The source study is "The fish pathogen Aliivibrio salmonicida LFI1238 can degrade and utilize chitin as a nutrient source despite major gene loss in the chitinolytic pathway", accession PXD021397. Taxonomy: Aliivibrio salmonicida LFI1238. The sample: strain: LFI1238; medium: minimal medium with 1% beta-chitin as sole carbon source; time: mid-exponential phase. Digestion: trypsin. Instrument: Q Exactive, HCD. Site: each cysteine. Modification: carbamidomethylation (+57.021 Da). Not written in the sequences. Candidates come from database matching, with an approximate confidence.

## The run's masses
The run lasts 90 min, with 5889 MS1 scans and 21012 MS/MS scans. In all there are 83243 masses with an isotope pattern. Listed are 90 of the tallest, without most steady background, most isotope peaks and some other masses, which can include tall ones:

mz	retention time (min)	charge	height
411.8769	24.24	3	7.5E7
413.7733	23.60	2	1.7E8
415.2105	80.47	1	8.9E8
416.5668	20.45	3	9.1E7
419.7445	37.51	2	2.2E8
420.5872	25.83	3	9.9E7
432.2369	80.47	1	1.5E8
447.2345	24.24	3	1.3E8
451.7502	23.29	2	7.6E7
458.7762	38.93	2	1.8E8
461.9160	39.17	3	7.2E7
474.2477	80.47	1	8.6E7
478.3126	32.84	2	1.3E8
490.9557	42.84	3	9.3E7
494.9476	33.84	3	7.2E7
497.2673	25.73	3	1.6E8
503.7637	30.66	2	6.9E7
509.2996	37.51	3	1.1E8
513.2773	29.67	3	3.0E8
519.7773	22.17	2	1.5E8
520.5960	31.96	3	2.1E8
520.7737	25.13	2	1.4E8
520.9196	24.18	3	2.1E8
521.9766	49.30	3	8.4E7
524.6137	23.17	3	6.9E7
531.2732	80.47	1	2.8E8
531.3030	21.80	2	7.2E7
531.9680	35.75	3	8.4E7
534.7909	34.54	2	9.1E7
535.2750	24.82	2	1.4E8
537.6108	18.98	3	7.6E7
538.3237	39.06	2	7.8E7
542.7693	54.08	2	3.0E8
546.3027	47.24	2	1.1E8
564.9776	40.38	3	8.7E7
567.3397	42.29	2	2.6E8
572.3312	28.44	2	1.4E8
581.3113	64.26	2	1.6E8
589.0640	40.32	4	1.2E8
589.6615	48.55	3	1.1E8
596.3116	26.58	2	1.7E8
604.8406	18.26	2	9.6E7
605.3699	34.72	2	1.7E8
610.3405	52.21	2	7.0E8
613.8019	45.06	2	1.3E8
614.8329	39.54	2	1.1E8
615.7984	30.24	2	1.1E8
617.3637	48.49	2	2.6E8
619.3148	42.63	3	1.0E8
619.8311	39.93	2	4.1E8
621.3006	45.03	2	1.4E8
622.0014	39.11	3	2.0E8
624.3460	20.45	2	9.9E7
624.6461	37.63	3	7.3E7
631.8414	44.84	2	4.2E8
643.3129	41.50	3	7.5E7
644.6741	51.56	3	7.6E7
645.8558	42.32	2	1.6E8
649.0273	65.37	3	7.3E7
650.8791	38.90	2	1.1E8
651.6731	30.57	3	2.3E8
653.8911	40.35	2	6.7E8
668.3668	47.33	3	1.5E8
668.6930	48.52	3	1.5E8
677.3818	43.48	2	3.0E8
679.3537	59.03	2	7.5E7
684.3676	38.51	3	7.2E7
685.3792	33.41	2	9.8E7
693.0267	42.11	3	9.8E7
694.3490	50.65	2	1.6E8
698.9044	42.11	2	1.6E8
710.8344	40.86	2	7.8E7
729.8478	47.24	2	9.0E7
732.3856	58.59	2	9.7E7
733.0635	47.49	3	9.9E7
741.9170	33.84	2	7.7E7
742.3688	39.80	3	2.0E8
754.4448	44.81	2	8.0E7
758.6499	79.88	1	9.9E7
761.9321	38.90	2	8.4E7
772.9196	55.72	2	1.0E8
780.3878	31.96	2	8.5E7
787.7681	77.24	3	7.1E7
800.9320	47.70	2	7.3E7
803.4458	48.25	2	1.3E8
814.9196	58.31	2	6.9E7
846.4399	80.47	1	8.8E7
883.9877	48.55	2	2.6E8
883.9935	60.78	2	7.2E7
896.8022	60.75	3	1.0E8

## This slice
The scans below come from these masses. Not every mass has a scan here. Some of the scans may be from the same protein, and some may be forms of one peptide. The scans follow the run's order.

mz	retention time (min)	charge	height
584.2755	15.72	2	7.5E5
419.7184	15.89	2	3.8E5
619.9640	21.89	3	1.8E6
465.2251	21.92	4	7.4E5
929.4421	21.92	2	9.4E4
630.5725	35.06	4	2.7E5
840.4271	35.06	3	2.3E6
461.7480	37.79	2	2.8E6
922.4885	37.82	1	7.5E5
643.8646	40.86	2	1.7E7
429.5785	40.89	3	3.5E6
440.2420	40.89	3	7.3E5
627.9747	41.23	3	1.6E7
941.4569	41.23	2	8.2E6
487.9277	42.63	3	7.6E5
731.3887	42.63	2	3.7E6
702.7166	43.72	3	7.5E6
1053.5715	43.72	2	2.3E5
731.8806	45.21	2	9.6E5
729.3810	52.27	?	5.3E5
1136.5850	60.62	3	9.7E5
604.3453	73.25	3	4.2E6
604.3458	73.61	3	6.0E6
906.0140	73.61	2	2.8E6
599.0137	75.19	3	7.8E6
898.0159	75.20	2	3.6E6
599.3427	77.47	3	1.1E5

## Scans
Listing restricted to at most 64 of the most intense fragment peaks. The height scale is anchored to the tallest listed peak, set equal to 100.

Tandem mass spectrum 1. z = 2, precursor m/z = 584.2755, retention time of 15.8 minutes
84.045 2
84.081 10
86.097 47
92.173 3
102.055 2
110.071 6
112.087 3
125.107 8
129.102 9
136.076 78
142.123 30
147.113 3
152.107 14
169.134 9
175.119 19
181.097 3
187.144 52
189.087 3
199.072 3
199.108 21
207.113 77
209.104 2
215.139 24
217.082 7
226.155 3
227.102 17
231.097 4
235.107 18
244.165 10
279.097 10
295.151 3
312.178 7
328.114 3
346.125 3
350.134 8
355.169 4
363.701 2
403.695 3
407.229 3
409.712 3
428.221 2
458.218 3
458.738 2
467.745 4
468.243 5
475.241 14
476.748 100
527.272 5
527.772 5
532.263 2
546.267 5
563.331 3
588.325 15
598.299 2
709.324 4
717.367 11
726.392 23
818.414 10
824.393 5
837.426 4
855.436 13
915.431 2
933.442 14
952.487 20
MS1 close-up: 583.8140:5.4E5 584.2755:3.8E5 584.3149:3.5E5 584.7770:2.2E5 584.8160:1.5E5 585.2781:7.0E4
Fragment matches:
y1 175.119
y2 312.178
y3 475.241
y4 588.325
y5 717.367
y6 818.414
y6++ 409.712
y7 933.442
b2 235.107
b3 350.134
y2-NH3 295.151
y3-NH3 458.218
y7-H2O 915.431
a2 207.113
internal DT-CO 189.087
internal DT-H2O 199.072
internal DT 217.082
internal TE 231.097
internal YD 279.097
internal DTE-H2O 328.114
internal DTE 346.125
immonium E-H2O 84.045
immonium L/I 86.097
immonium E 102.055
immonium H 110.071
immonium R-NH3 112.087
immonium Y 136.076
Leading candidate: AYDTEIYHR
Est. probability: 0.99
Close rivals: none
Source protein: 3-isopropylmalate dehydrogenase (leuB, B6ELJ9)
Looks chimeric with: LTPEYRYPK, charge 2, m/z 583.81; its peaks: y1 147.113, b2 215.139, y2 244.165, y3 407.229, y4 563.331, y5 726.392, y6 855.436, y7 952.487

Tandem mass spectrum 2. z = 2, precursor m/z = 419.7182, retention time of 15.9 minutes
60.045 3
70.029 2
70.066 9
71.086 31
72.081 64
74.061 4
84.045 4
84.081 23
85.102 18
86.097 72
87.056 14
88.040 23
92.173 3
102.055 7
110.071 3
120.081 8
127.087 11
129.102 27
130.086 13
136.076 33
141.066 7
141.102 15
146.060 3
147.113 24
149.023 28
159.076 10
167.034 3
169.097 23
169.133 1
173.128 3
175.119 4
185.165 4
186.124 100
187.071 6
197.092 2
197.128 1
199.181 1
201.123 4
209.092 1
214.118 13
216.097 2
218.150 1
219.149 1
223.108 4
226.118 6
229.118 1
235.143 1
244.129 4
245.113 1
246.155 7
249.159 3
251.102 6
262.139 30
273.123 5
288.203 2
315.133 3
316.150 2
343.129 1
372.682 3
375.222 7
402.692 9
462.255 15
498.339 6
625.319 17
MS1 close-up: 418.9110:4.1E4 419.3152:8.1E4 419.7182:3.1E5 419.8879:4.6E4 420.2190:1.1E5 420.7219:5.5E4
Fragment matches:
y1 147.113
y2 262.139
y3 375.222
y4 462.255
y5 625.319
b2 214.118
y1-H2O 129.102
y1-NH3 130.086
y2-H2O 244.129
y2-NH3 245.113
b2-NH3 197.092
a1 87.056
a2 186.124
internal SI-CO 173.128
internal SI 201.123
internal YS-CO 223.108
internal ID 229.118
internal YS 251.102
internal SID 316.150
immonium S 60.045
immonium V 72.081
immonium K-NH3 84.081
immonium L/I 86.097
immonium D 88.040
immonium Y 136.076
Leading candidate: NVYSIDK
Est. probability: 0.99
Close rivals: none
Source protein: 3-isopropylmalate dehydrogenase (leuB, B6ELJ9)

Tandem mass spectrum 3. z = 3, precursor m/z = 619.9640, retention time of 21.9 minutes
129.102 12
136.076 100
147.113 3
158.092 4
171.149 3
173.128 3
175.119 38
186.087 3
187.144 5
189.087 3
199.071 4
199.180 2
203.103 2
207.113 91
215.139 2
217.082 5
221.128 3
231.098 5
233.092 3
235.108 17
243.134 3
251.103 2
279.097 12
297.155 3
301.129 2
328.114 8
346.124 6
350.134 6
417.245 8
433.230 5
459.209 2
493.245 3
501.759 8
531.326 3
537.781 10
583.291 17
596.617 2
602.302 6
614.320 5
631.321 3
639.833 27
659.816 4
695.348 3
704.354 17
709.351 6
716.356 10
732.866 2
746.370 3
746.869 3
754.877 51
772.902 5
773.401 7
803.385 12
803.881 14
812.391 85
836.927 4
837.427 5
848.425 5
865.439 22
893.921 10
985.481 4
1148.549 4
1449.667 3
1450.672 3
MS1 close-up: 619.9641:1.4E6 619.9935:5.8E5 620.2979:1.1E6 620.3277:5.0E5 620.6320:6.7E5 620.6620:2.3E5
Compared with scan 1, the neutral mass is about 690.33 Da heavier. Recurring here: that scan's b2, b3 and y1. Moved by the same mass, divided by the ion's charge: that scan's y6++ to 754.877 (y11++ here).
Fragment matches:
y1 175.119
y3 417.245
y5 709.351
y6++ 433.230
y7++ 501.759
y8++ 583.291
y9++ 639.833
y10++ 704.354
y11++ 754.877
y12++ 812.391
y13++ 893.921
b2 235.108
b3 350.134
y1-NH3 158.092
y6-NH3 848.425
y7-NH3 985.481
y7-NH3++ 493.245
y8-NH3 1148.549
y9-NH3++ 631.321
y10-H2O++ 695.348
y11-NH3++ 746.370
y12-H2O++ 803.385
y12-NH3++ 803.881
a2 207.113
internal DT-CO 189.087
internal DT-H2O 199.071
internal TE-CO 203.103
internal EI-CO 215.139
internal DT 217.082
internal TE 231.098
internal EI 243.134
internal YD-CO 251.103
internal YD 279.097
internal YH 301.129
internal DTE-H2O 328.114
internal DTE 346.124
internal DTEI 459.209
immonium Y 136.076
y11-NH3++ 13C 746.869
Leading candidate: AYDTEIYHRYEIER
Est. probability: 0.99
Close rivals: none
Source protein: 3-isopropylmalate dehydrogenase (leuB, B6ELJ9)

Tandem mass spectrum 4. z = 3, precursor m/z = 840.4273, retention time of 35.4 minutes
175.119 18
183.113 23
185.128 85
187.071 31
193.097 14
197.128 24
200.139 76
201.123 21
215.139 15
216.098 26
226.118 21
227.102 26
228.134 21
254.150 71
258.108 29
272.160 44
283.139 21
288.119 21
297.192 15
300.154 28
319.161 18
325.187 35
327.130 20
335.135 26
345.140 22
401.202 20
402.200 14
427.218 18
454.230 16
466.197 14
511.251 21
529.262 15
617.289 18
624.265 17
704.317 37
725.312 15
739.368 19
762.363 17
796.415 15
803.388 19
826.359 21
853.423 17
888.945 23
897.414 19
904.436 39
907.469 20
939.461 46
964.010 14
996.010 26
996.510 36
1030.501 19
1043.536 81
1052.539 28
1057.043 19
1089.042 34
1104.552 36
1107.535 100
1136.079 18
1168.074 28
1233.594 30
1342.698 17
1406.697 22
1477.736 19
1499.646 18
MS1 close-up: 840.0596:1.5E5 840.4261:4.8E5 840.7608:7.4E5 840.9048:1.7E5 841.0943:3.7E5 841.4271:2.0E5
Fragment matches:
y3 319.161
y4 466.197
y6 624.265
y7 725.312
y8 826.359
y11 1107.535
y14 1406.697
y15 1477.736
y15++ 739.368
y17++ 853.423
y18++ 888.945
y20++ 996.010
y22++ 1089.042
y24++ 1168.074
b2 185.128
b3 272.160
b6 529.262
y4-CH4SO 402.200
y8-CH4SO 762.363
y11-CH4SO 1043.536
y14-CH4SO 1342.698
y20-CH4SO++ 964.010
y22-CH4SO++ 1057.043
y24-CH4SO++ 1136.079
b3-H2O 254.150
b4-H2O 325.187
b6-H2O 511.251
b9-H2O 796.415
internal LS-H2O 183.113
internal GE 187.071
internal LT-H2O 197.128
internal LS 201.123
internal LT 215.139
internal SAG 216.098
internal AGE 258.108
internal TAD 288.119
internal KPA 297.192
internal GEL 300.154
internal SAGE 345.140
internal GELT 401.202
y20++ 13C 996.510
Leading candidate: ALSAGELTADLAGNKPALTTSAM[Oxidation]GDK
Est. probability: 0.99
Close rivals: none
Source protein: 3-isopropylmalate dehydrogenase (leuB, B6ELJ9)

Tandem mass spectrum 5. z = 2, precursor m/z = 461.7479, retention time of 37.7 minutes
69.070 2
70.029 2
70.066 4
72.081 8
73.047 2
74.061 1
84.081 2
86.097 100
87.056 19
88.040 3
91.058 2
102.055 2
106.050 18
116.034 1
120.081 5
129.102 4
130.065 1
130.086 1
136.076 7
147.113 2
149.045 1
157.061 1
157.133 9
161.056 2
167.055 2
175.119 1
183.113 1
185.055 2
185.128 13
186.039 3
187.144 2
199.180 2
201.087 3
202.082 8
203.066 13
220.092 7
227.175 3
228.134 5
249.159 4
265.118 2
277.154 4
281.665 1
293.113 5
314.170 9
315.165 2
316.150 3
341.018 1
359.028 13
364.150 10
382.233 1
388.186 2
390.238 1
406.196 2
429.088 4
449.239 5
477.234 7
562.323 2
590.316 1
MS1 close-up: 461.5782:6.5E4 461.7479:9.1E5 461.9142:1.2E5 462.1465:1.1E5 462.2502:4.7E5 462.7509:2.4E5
Fragment matches:
y1 106.050
y2 220.092
b2 185.128
b3 314.170
b4 477.234
b5 590.316
y1-H2O 88.040
y2-H2O 202.082
y2-NH3 203.066
y3-H2O 315.165
y3-NH3 316.150
a2 157.133
a4 449.239
a5 562.323
internal IL-CO 199.180
internal AE 201.087
internal IL 227.175
internal LN 228.134
internal YI-CO 249.159
internal EY-CO 265.118
internal YI 277.154
internal EY 293.113
internal AEY 364.150
internal EYI-H2O 388.186
internal YIL 390.238
internal EYI 406.196
immonium L/I 86.097
immonium N 87.056
immonium E 102.055
immonium Y 136.076
Leading candidate: IAEYILNS
Est. probability: 0.99
Close rivals: none
Source protein: 3-isopropylmalate dehydrogenase (leuB, B6ELJ9)

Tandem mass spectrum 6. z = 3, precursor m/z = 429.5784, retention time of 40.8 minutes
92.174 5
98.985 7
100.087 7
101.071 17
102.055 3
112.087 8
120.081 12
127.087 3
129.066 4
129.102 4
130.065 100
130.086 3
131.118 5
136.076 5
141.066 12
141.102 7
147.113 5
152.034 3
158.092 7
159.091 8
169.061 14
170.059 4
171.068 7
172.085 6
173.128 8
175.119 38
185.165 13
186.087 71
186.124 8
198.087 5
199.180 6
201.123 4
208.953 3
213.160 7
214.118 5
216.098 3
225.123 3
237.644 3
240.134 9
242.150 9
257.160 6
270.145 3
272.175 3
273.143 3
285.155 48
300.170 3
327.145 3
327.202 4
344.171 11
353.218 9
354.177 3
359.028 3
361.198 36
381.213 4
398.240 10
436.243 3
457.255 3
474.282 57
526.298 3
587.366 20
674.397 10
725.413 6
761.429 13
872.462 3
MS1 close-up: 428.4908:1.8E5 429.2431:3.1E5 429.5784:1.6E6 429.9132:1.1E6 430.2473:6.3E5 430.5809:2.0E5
Fragment matches:
y1 175.119
y2 361.198
y3 474.282
y3++ 237.644
y4 587.366
y5 674.397
y6 761.429
b2 186.087
b3 285.155
b4 398.240
b5 526.298
y2-NH3 344.171
y3-NH3 457.255
y7-NH3 872.462
y7-H2O++ 436.243
b2-NH3 169.061
a2 158.092
a3 257.160
internal SI-CO 173.128
internal VL-CO 185.165
internal NV-CO 186.124
internal QS-H2O 198.087
internal SI 201.123
internal VL 213.160
internal NV 214.118
internal QS 216.098
internal LQ 242.150
internal LW-CO 272.175
internal LW 300.170
internal NVL 327.202
immonium Q 101.071
immonium R-NH3 112.087
immonium W 159.091
Leading candidate: ANVLQSSILWR
Est. probability: 0.99
Close rivals: none
Source protein: 3-isopropylmalate dehydrogenase (leuB, B6ELJ9)

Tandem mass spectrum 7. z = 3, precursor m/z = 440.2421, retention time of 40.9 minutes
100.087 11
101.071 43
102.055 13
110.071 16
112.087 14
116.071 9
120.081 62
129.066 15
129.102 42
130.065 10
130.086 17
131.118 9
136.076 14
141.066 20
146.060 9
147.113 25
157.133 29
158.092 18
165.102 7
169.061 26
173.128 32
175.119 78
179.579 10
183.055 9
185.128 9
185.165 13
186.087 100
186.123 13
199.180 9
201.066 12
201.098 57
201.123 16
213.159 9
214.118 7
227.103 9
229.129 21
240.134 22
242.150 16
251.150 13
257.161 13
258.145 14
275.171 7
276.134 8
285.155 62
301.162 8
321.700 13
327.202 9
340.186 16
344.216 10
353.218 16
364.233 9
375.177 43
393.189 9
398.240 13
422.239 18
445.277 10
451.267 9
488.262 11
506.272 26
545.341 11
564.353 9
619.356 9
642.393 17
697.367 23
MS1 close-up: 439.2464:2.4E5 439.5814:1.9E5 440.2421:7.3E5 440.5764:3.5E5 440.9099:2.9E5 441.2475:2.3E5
Against scan 6, this peptide measures about 31.99 Da heavier. Shared peaks include that scan's b2, b3, b4 and y1. Moved by the same mass: that scan's y2 to 393.189, y3 to 506.272, y4 to 619.356.
Fragment matches:
y1 175.119
y2 393.189
y3 506.272
y4 619.356
b2 186.087
b3 285.155
b4 398.240
y2-H2O 375.177
y3-H2O 488.262
b2-NH3 169.061
a2 158.092
a3 257.161
internal NVL 327.202
immonium Q 101.071
immonium R-NH3 112.087
Leading candidate: ANVLQSSILW[Dioxidation]R
Est. probability: 0.90
Close rivals: none
Source protein: 3-isopropylmalate dehydrogenase (leuB, B6ELJ9)

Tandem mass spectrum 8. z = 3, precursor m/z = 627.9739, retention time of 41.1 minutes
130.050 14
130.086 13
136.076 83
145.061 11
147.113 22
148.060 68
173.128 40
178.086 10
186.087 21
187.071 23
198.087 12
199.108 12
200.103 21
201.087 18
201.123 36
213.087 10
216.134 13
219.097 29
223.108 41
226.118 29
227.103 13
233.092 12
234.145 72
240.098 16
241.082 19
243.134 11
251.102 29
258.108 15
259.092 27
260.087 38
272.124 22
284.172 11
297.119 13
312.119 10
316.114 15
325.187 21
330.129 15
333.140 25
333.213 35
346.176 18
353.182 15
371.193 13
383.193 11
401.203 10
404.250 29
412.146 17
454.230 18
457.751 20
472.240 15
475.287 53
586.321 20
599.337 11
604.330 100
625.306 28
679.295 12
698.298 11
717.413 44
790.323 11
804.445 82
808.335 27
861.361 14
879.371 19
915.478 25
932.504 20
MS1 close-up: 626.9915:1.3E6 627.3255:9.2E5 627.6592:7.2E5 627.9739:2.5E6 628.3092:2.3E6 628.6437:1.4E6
Fragment matches:
y1 147.113
y2 234.145
y3 333.213
y4 404.250
y5 475.287
y6 604.330
y7 717.413
y8 804.445
y9 932.504
b2 251.102
b6 679.295
b7 808.335
b8 879.371
y1-NH3 130.086
y2-H2O 216.134
y6-H2O 586.321
y9-NH3 915.478
y9-H2O++ 457.751
b2-H2O 233.092
b3-H2O 346.176
b7-H2O 790.323
b8-H2O 861.361
a2 223.108
internal SL-CO 173.128
internal GE 187.071
internal AQ 200.103
internal EA 201.087
internal SL 201.123
internal EE-H2O 241.082
internal IE 243.134
internal EE 259.092
internal EAA 272.124
internal EEA-H2O 312.119
internal GEE 316.114
internal EEA 330.129
internal EAAV 371.193
internal SIEA 401.203
immonium Y 136.076
Leading candidate: YSLGEEEAAQSIEAAVSK
Est. probability: 0.99
Close rivals: none
Source protein: 3-isopropylmalate dehydrogenase (leuB, B6ELJ9)

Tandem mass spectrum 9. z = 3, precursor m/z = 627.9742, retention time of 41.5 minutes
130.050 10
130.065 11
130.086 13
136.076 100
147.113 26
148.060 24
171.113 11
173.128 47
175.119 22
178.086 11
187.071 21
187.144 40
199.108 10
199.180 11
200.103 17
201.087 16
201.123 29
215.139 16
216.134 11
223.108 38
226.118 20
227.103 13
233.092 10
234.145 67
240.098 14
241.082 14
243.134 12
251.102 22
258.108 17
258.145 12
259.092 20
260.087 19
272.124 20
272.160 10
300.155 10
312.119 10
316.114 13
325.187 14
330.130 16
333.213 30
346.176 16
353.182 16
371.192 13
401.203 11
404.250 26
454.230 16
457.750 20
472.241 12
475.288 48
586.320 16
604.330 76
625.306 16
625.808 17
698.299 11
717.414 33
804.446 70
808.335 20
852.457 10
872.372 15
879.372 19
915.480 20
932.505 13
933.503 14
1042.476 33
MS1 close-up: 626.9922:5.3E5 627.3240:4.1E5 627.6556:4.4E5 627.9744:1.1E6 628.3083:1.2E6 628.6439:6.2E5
Same precursor as scan 8 and at about the same time. The peaks in common include that scan's y2, y3, y4, y5, y6, y7, y8 and y9.
Fragment matches:
y1 147.113
y2 234.145
y3 333.213
y4 404.250
y5 475.288
y6 604.330
y7 717.414
y8 804.446
y9 932.505
b2 251.102
b7 808.335
b8 879.372
y1-NH3 130.086
y2-H2O 216.134
y6-H2O 586.320
y9-NH3 915.480
y9-H2O++ 457.750
b2-H2O 233.092
b3-H2O 346.176
a2 223.108
internal LG 171.113
internal SL-CO 173.128
internal GE 187.071
internal AQ 200.103
internal EA 201.087
internal SL 201.123
internal IE-CO 215.139
internal EE-H2O 241.082
internal IE 243.134
internal SLG 258.145
internal EE 259.092
internal EAA 272.124
internal LGE 300.155
internal EEA-H2O 312.119
internal GEE 316.114
internal EEA 330.130
internal EAAV 371.192
internal SIEA 401.203
immonium Y 136.076
y9 13C 933.503
Leading candidate: YSLGEEEAAQSIEAAVSK
Est. probability: 0.99
Close rivals: none
Source protein: 3-isopropylmalate dehydrogenase (leuB, B6ELJ9)

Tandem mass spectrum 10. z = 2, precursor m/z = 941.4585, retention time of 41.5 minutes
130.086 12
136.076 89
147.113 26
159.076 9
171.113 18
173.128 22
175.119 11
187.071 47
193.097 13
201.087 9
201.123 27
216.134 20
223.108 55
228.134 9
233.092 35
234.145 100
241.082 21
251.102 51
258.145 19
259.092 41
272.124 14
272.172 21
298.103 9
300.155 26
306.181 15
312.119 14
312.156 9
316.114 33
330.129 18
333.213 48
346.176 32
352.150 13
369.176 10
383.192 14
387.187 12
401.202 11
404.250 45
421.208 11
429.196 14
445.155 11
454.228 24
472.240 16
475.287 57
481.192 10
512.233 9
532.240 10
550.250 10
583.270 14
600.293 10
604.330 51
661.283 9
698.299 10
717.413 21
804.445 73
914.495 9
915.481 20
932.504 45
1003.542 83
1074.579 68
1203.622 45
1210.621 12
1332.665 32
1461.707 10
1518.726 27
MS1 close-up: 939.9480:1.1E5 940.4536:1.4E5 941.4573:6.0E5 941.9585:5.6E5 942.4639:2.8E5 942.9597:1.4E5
Same neutral mass as scan 9, at another charge and at about the same time. The peaks in common include that scan's y2, y3, y4, y5, y6, y7, y8 and y9.
Fragment matches:
y1 147.113
y2 234.145
y3 333.213
y4 404.250
y5 475.287
y6 604.330
y7 717.413
y8 804.445
y9 932.504
y10 1003.542
y11 1074.579
y12 1203.622
y13 1332.665
y14 1461.707
y15 1518.726
b2 251.102
b4 421.208
b5 550.250
y1-NH3 130.086
y2-H2O 216.134
y9-H2O 914.495
y9-NH3 915.481
b2-H2O 233.092
b3-H2O 346.176
b5-H2O 532.240
b6-H2O 661.283
a2 223.108
internal GE-CO 159.076
internal LG 171.113
internal SL-CO 173.128
internal GE 187.071
internal EA 201.087
internal SL 201.123
internal EE-H2O 241.082
internal SLG 258.145
internal EE 259.092
internal EAA 272.124
internal GEE-H2O 298.103
internal LGE 300.155
internal EEA-H2O 312.119
internal GEE 316.114
internal EEA 330.129
internal SLGE 387.187
internal SIEA 401.202
internal LGEE 429.196
internal GEEE 445.155
immonium Y 136.076
Leading candidate: YSLGEEEAAQSIEAAVSK
Est. probability: 0.99
Close rivals: none
Source protein: 3-isopropylmalate dehydrogenase (leuB, B6ELJ9)

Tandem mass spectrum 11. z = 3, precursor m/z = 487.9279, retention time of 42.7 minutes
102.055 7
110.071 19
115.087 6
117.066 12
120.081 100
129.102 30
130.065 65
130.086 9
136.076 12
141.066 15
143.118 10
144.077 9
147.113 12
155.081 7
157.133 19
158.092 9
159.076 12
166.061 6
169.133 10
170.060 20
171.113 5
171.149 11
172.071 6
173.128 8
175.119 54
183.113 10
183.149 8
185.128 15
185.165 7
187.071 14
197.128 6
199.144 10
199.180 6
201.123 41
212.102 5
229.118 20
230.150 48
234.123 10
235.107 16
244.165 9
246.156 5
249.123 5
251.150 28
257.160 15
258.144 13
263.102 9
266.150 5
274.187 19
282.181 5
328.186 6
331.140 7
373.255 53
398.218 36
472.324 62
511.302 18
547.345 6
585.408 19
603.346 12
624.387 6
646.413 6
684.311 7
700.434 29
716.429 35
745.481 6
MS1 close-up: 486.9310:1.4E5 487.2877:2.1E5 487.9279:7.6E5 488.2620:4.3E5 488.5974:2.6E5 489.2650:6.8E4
Fragment matches:
y1 175.119
y2 274.187
y3 373.255
y4 472.324
y5 585.408
y6 700.434
b2 187.071
y1-NH3 158.092
y2-NH3 257.160
a2 159.076
internal ISG 258.144
immonium F 120.081
Leading candidate: ADISGNGFDIVVVR
Est. probability: 0.99
Close rivals: none
Source protein: 3-isopropylmalate dehydrogenase (leuB, B6ELJ9)
Looks chimeric with: LDVVSILSK, charge 2, m/z 487.30; its peaks: y1 147.113, b2 229.118, b3 328.186, y5 547.345, y6 646.413, y7 745.481

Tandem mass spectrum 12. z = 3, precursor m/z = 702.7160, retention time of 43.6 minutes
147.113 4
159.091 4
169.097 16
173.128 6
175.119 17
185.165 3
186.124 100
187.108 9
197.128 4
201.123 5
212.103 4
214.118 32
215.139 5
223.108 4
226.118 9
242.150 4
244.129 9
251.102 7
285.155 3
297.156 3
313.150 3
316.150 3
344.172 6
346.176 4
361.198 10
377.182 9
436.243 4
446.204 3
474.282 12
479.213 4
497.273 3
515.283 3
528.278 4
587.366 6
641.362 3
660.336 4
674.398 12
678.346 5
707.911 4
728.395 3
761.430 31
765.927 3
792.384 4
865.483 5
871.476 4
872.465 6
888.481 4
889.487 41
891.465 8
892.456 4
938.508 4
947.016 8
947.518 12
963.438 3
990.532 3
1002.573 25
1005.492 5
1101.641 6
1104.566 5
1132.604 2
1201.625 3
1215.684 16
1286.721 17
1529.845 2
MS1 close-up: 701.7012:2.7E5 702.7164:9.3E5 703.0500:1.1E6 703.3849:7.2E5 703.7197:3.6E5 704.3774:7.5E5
Compared with scan 6, this peptide measures about 819.41 Da heavier. The peaks in common include scan 6's y1, y2, y3, y4, y5 and y6. Shifted by that mass: scan 6's b2 to 1005.492 (b9 here), b3 to 1104.566 (b10 here).
Fragment matches:
y1 175.119
y2 361.198
y3 474.282
y4 587.366
y5 674.398
y6 761.430
y7 889.487
y8 1002.573
y9 1101.641
y10 1215.684
y11 1286.721
y12++ 707.911
y13 1529.845
y15++ 865.483
y16++ 947.016
b2 214.118
b3 377.182
b8 891.465
b9 1005.492
b10 1104.566
y2-NH3 344.172
y7-H2O 871.476
y7-NH3 872.465
y7-H2O++ 436.243
y16-NH3++ 938.508
b4-H2O 446.204
a2 186.124
internal SI-CO 173.128
internal SI 201.123
internal YS-CO 223.108
internal LQ 242.150
internal DK 244.129
internal YS 251.102
internal ANV 285.155
internal SID 316.150
internal YSID 479.213
immonium W 159.091
y16++ 13C 947.518
Leading candidate: NVYSIDKANVLQSSILWR
Est. probability: 0.99
Close rivals: none
Source protein: 3-isopropylmalate dehydrogenase (leuB, B6ELJ9)

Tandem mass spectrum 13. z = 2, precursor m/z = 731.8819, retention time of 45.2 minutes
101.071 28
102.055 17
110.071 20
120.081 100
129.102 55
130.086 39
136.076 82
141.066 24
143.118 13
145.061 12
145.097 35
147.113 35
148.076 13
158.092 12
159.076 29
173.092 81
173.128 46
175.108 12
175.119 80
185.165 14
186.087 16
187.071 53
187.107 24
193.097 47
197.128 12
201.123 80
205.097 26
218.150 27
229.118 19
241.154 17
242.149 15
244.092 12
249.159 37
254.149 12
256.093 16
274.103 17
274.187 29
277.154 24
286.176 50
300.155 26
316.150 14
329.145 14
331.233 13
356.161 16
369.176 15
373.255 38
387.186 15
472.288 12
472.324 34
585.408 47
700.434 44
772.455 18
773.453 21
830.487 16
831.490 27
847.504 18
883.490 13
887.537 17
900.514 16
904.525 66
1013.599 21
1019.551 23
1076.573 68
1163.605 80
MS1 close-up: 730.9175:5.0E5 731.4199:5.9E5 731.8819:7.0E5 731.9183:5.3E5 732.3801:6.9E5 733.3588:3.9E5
Relative to scan 11, this peptide measures about 0.99 Da heavier. Shared peaks include that scan's b2, y1, y2, y3, y4, y5 and y6.
Fragment matches:
y1 175.119
y2 274.187
y3 373.255
y4 472.324
y5 585.408
y6 700.434
y7 847.504
y8 904.525
y9 1019.551
y10 1076.573
y11 1163.605
b2 187.071
b3 300.155
b4 387.186
y1-NH3 158.092
b4-H2O 369.176
a2 159.076
internal SG 145.061
internal IS-CO 173.128
internal IS 201.123
internal GF 205.097
internal DI 229.118
internal DIS 316.150
immonium F 120.081
Leading candidate: ADISGN[Deamidated]GFDIVVVR
Est. probability: 0.99
Close rivals: none
Source protein: 3-isopropylmalate dehydrogenase (leuB, B6ELJ9)

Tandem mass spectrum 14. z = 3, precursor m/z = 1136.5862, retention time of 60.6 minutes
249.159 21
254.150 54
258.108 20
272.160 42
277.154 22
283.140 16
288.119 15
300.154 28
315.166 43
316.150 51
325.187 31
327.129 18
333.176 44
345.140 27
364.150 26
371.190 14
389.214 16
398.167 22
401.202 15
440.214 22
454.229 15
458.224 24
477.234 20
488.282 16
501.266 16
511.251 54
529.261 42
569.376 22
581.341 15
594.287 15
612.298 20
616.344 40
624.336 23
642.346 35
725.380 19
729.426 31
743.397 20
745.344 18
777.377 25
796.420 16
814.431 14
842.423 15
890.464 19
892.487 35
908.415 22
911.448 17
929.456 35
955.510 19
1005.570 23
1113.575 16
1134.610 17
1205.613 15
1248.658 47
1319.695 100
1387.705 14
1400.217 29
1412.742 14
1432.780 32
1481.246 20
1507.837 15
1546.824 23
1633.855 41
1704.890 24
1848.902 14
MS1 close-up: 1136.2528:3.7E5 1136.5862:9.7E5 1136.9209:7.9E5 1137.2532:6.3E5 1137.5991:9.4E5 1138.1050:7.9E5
Fragment matches:
y3 333.176
b3 272.160
b6 529.261
b7 642.346
b8 743.397
b9 814.431
b10 929.456
b12 1113.575
b15 1412.742
b30++ 1481.246
y3-H2O 315.166
y3-NH3 316.150
y11-NH3 1205.613
b3-H2O 254.150
b4-H2O 325.187
b6-H2O 511.251
b7-H2O 624.336
b8-H2O 725.380
b9-H2O 796.420
b10-H2O 911.448
a6 501.266
internal AGE 258.108
internal TAD 288.119
internal GEL 300.154
internal SAGE 345.140
internal AEY 364.150
internal AGEL 371.190
internal GELT 401.202
internal IAEY 477.234
Leading candidate: ALSAGELTADLAGNKPALTTSAMGDKIAEYILNS via the M+1 peak
Est. probability: 0.90
Close rivals: none
Source protein: 3-isopropylmalate dehydrogenase (leuB, B6ELJ9)

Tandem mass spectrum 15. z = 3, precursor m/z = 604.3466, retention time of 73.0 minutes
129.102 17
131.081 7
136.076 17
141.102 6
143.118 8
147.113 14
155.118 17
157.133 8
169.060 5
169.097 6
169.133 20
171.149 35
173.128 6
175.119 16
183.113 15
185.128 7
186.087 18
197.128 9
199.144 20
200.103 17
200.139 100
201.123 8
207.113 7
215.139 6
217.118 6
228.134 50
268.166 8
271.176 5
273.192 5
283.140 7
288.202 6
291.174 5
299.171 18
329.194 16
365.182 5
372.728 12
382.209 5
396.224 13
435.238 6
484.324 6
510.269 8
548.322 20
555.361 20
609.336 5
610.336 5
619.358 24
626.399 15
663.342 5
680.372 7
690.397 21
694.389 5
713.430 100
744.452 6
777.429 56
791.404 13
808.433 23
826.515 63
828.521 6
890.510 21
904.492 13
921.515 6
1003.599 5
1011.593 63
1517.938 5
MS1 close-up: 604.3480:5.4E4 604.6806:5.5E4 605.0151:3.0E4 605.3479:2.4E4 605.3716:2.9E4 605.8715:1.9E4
Fragment matches:
y1 175.119
y2 288.202
y3 435.238
y4 548.322
y5 619.358
y6 690.397
y7 777.429
y8 890.510
y9 1003.599
b2 228.134
b3 299.171
b5 510.269
b6 609.336
b7 680.372
b8 808.433
b9 921.515
y4-CH4SO 484.324
y5-CH4SO 555.361
y6-CH4SO 626.399
y7-CH4SO 713.430
y8-CH4SO 826.515
b7-NH3 663.342
b8-NH3 791.404
b9-NH3 904.492
a2 200.139
a3 271.176
internal PVA 268.166
internal ANP 283.140
internal ANPV 382.209
internal IANP 396.224
Leading candidate: NIANPVAQILSAALM[Oxidation]LR
Est. probability: 0.99
Close rivals: none
Source protein: 3-isopropylmalate dehydrogenase (leuB, B6ELJ9)

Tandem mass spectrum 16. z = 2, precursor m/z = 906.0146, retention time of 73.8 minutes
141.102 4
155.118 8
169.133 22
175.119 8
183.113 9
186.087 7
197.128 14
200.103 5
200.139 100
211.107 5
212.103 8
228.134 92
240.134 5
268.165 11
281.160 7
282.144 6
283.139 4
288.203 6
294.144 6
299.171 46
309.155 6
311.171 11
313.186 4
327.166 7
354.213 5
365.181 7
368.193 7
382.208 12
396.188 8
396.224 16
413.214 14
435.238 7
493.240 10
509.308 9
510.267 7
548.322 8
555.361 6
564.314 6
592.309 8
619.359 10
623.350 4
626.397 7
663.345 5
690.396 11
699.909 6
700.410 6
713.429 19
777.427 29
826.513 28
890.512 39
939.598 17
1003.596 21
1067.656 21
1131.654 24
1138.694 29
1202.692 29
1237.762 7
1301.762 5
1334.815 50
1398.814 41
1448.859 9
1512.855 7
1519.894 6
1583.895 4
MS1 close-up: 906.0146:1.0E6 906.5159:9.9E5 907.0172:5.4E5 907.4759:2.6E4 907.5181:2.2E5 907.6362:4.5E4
Same neutral mass as scan 15, in a different charge state. The peaks in common include that scan's y2, y3, y4, y5, y6, y7, y8 and y9.
Fragment matches:
y1 175.119
y2 288.203
y3 435.238
y4 548.322
y5 619.359
y6 690.396
y7 777.427
y8 890.512
y9 1003.596
y10 1131.654
y11 1202.692
y12 1301.762
y13 1398.814
y13++ 699.909
y14 1512.855
y15 1583.895
b2 228.134
b3 299.171
b4 413.214
b5 510.267
y5-CH4SO 555.361
y6-CH4SO 626.397
y7-CH4SO 713.429
y8-CH4SO 826.513
y9-CH4SO 939.598
y10-CH4SO 1067.656
y11-CH4SO 1138.694
y12-CH4SO 1237.762
y13-CH4SO 1334.815
y14-CH4SO 1448.859
y15-CH4SO 1519.894
b2-NH3 211.107
b3-H2O 281.160
b3-NH3 282.144
b4-NH3 396.188
b5-NH3 493.240
b6-NH3 592.309
b7-NH3 663.345
a2 200.139
internal PV-CO 169.133
internal AN 186.087
internal PV 197.128
internal AQ 200.103
internal NP 212.103
internal PVA 268.165
internal ANP 283.139
internal NPV 311.171
internal AQI 313.186
internal ANPV 382.208
internal IANP 396.224
internal PVAQI 509.308
y13++ 13C 700.410
Leading candidate: NIANPVAQILSAALM[Oxidation]LR
Est. probability: 0.99
Close rivals: none
Source protein: 3-isopropylmalate dehydrogenase (leuB, B6ELJ9)

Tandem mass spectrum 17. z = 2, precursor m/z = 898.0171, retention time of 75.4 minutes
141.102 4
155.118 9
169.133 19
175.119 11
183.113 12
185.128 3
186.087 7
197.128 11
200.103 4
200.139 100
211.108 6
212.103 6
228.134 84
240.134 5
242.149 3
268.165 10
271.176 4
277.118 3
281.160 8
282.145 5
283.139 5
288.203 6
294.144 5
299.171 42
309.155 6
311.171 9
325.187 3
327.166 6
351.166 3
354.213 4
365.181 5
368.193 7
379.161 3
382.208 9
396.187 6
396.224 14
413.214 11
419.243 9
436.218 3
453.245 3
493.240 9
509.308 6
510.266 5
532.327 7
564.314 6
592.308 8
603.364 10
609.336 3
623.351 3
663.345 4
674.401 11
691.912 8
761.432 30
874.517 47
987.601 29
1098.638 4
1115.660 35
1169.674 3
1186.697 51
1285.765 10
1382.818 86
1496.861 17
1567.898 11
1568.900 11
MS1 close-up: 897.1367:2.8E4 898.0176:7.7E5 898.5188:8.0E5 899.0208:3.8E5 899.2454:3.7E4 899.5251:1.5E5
Compared with scan 16, this peptide measures about 15.99 Da lighter. Recurring here: that scan's b2, b3, b4, b5, y1 and y2. Shifted by that mass: scan 16's y3 to 419.243, y4 to 532.327, y5 to 603.364, y6 to 674.401, y7 to 761.432.
Fragment matches:
y1 175.119
y2 288.203
y3 419.243
y4 532.327
y5 603.364
y6 674.401
y7 761.432
y8 874.517
y9 987.601
y10 1115.660
y11 1186.697
y12 1285.765
y13 1382.818
y13++ 691.912
y14 1496.861
y15 1567.898
b2 228.134
b3 299.171
b4 413.214
b5 510.266
b6 609.336
y10-NH3 1098.638
y11-NH3 1169.674
b2-NH3 211.108
b3-H2O 281.160
b3-NH3 282.145
b4-NH3 396.187
b5-NH3 493.240
b6-NH3 592.308
b7-NH3 663.345
a2 200.139
a3 271.176
internal PV-CO 169.133
internal IA 185.128
internal AN 186.087
internal PV 197.128
internal AQ 200.103
internal NP 212.103
internal QI 242.149
internal PVA 268.165
internal ANP 283.139
internal NPV 311.171
internal ANPV 382.208
internal IANP 396.224
internal PVAQI 509.308
y15 13C 1568.900
Leading candidate: NIANPVAQILSAALMLR
Est. probability: 0.99
Close rivals: none
Source protein: 3-isopropylmalate dehydrogenase (leuB, B6ELJ9)

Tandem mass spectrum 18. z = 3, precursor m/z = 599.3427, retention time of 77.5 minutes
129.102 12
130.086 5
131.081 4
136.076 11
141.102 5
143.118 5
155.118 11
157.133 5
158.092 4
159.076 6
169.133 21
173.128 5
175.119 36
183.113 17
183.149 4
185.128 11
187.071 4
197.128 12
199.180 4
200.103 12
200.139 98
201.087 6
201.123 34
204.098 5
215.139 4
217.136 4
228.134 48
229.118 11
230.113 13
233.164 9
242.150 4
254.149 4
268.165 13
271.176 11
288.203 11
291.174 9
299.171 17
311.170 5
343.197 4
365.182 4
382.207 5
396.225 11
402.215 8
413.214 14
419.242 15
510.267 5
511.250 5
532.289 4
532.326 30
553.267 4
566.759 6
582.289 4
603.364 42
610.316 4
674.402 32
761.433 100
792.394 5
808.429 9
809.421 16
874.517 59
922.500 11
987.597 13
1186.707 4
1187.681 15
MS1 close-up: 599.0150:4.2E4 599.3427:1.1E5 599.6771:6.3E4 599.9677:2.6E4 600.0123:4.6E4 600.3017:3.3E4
Against scan 17, this peptide measures about 0.99 Da heavier. The peaks in common include that scan's y2, y3, y4, y5, y6, y7, y8 and y9. Shifted by that mass: scan 17's y11 to 1187.681.
Fragment matches:
y1 175.119
y2 288.203
y3 419.242
y4 532.326
y5 603.364
y6 674.402
y7 761.433
y8 874.517
y9 987.597
y11 1187.681
b2 228.134
b3 299.171
b4 413.214
b5 510.267
b8 809.421
b9 922.500
y1-NH3 158.092
y3-NH3 402.215
b8-NH3 792.394
a2 200.139
a3 271.176
internal SA-CO 131.081
internal IA-CO 157.133
internal SA 159.076
internal PV-CO 169.133
internal LS-CO 173.128
internal LS-H2O 183.113
internal IA 185.128
internal PV 197.128
internal AQ[Deamidated] 201.087
internal LS 201.123
internal SAA 230.113
internal PVA 268.165
internal NPV 311.170
internal LSAA 343.197
internal ANPV 382.207
internal IANP 396.225
Leading candidate: NIANPVAQ[Deamidated]ILSAALMLR
Est. probability: 0.85
Close rivals: NIAN[Deamidated]PVAQILSAALMLR - 0.05
The peaks do not settle the modification site.
Source protein: 3-isopropylmalate dehydrogenase (leuB, B6ELJ9)

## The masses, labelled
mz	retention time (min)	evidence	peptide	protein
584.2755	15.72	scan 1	AYDTEIYHR	leuB
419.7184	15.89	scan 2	NVYSIDK	leuB
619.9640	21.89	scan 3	AYDTEIYHRYEIER	leuB
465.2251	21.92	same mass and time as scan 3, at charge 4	AYDTEIYHRYEIER	leuB
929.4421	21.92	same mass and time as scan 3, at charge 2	AYDTEIYHRYEIER	leuB
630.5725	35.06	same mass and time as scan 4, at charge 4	ALSAGELTADLAGNKPALTTSAM[Oxidation]GDK	leuB
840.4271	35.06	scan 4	ALSAGELTADLAGNKPALTTSAM[Oxidation]GDK	leuB
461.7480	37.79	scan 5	IAEYILNS	leuB
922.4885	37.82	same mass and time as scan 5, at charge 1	IAEYILNS	leuB
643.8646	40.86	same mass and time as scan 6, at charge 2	ANVLQSSILWR	leuB
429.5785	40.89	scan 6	ANVLQSSILWR	leuB
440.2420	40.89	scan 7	ANVLQSSILW[Dioxidation]R	leuB
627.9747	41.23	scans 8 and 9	YSLGEEEAAQSIEAAVSK	leuB
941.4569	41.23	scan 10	YSLGEEEAAQSIEAAVSK	leuB
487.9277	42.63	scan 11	ADISGNGFDIVVVR	leuB
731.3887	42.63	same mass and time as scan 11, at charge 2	ADISGNGFDIVVVR	leuB
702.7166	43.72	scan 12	NVYSIDKANVLQSSILWR	leuB
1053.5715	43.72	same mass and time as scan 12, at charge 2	NVYSIDKANVLQSSILWR	leuB
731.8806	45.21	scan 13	ADISGN[Deamidated]GFDIVVVR	leuB
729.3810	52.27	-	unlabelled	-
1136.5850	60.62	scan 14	ALSAGELTADLAGNKPALTTSAMGDKIAEYILNS via the M+1 peak	leuB
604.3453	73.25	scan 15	NIANPVAQILSAALM[Oxidation]LR	leuB
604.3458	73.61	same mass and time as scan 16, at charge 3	NIANPVAQILSAALM[Oxidation]LR	leuB
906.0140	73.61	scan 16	NIANPVAQILSAALM[Oxidation]LR	leuB
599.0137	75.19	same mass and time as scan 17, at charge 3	NIANPVAQILSAALMLR	leuB
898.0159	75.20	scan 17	NIANPVAQILSAALMLR	leuB
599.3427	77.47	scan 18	NIANPVAQ[Deamidated]ILSAALMLR (site uncertain)	leuB

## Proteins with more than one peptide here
- Scans 1, 2, 3, 4, 5, 6, 7, 8, 9, 10, 11, 12, 13, 14, 15, 16, 17 and 18: 11 peptides of 3-isopropylmalate dehydrogenase (leuB, B6ELJ9). These scans cover residues 126-139, 162-175, 190-207 and 295-363 of its 363 residues.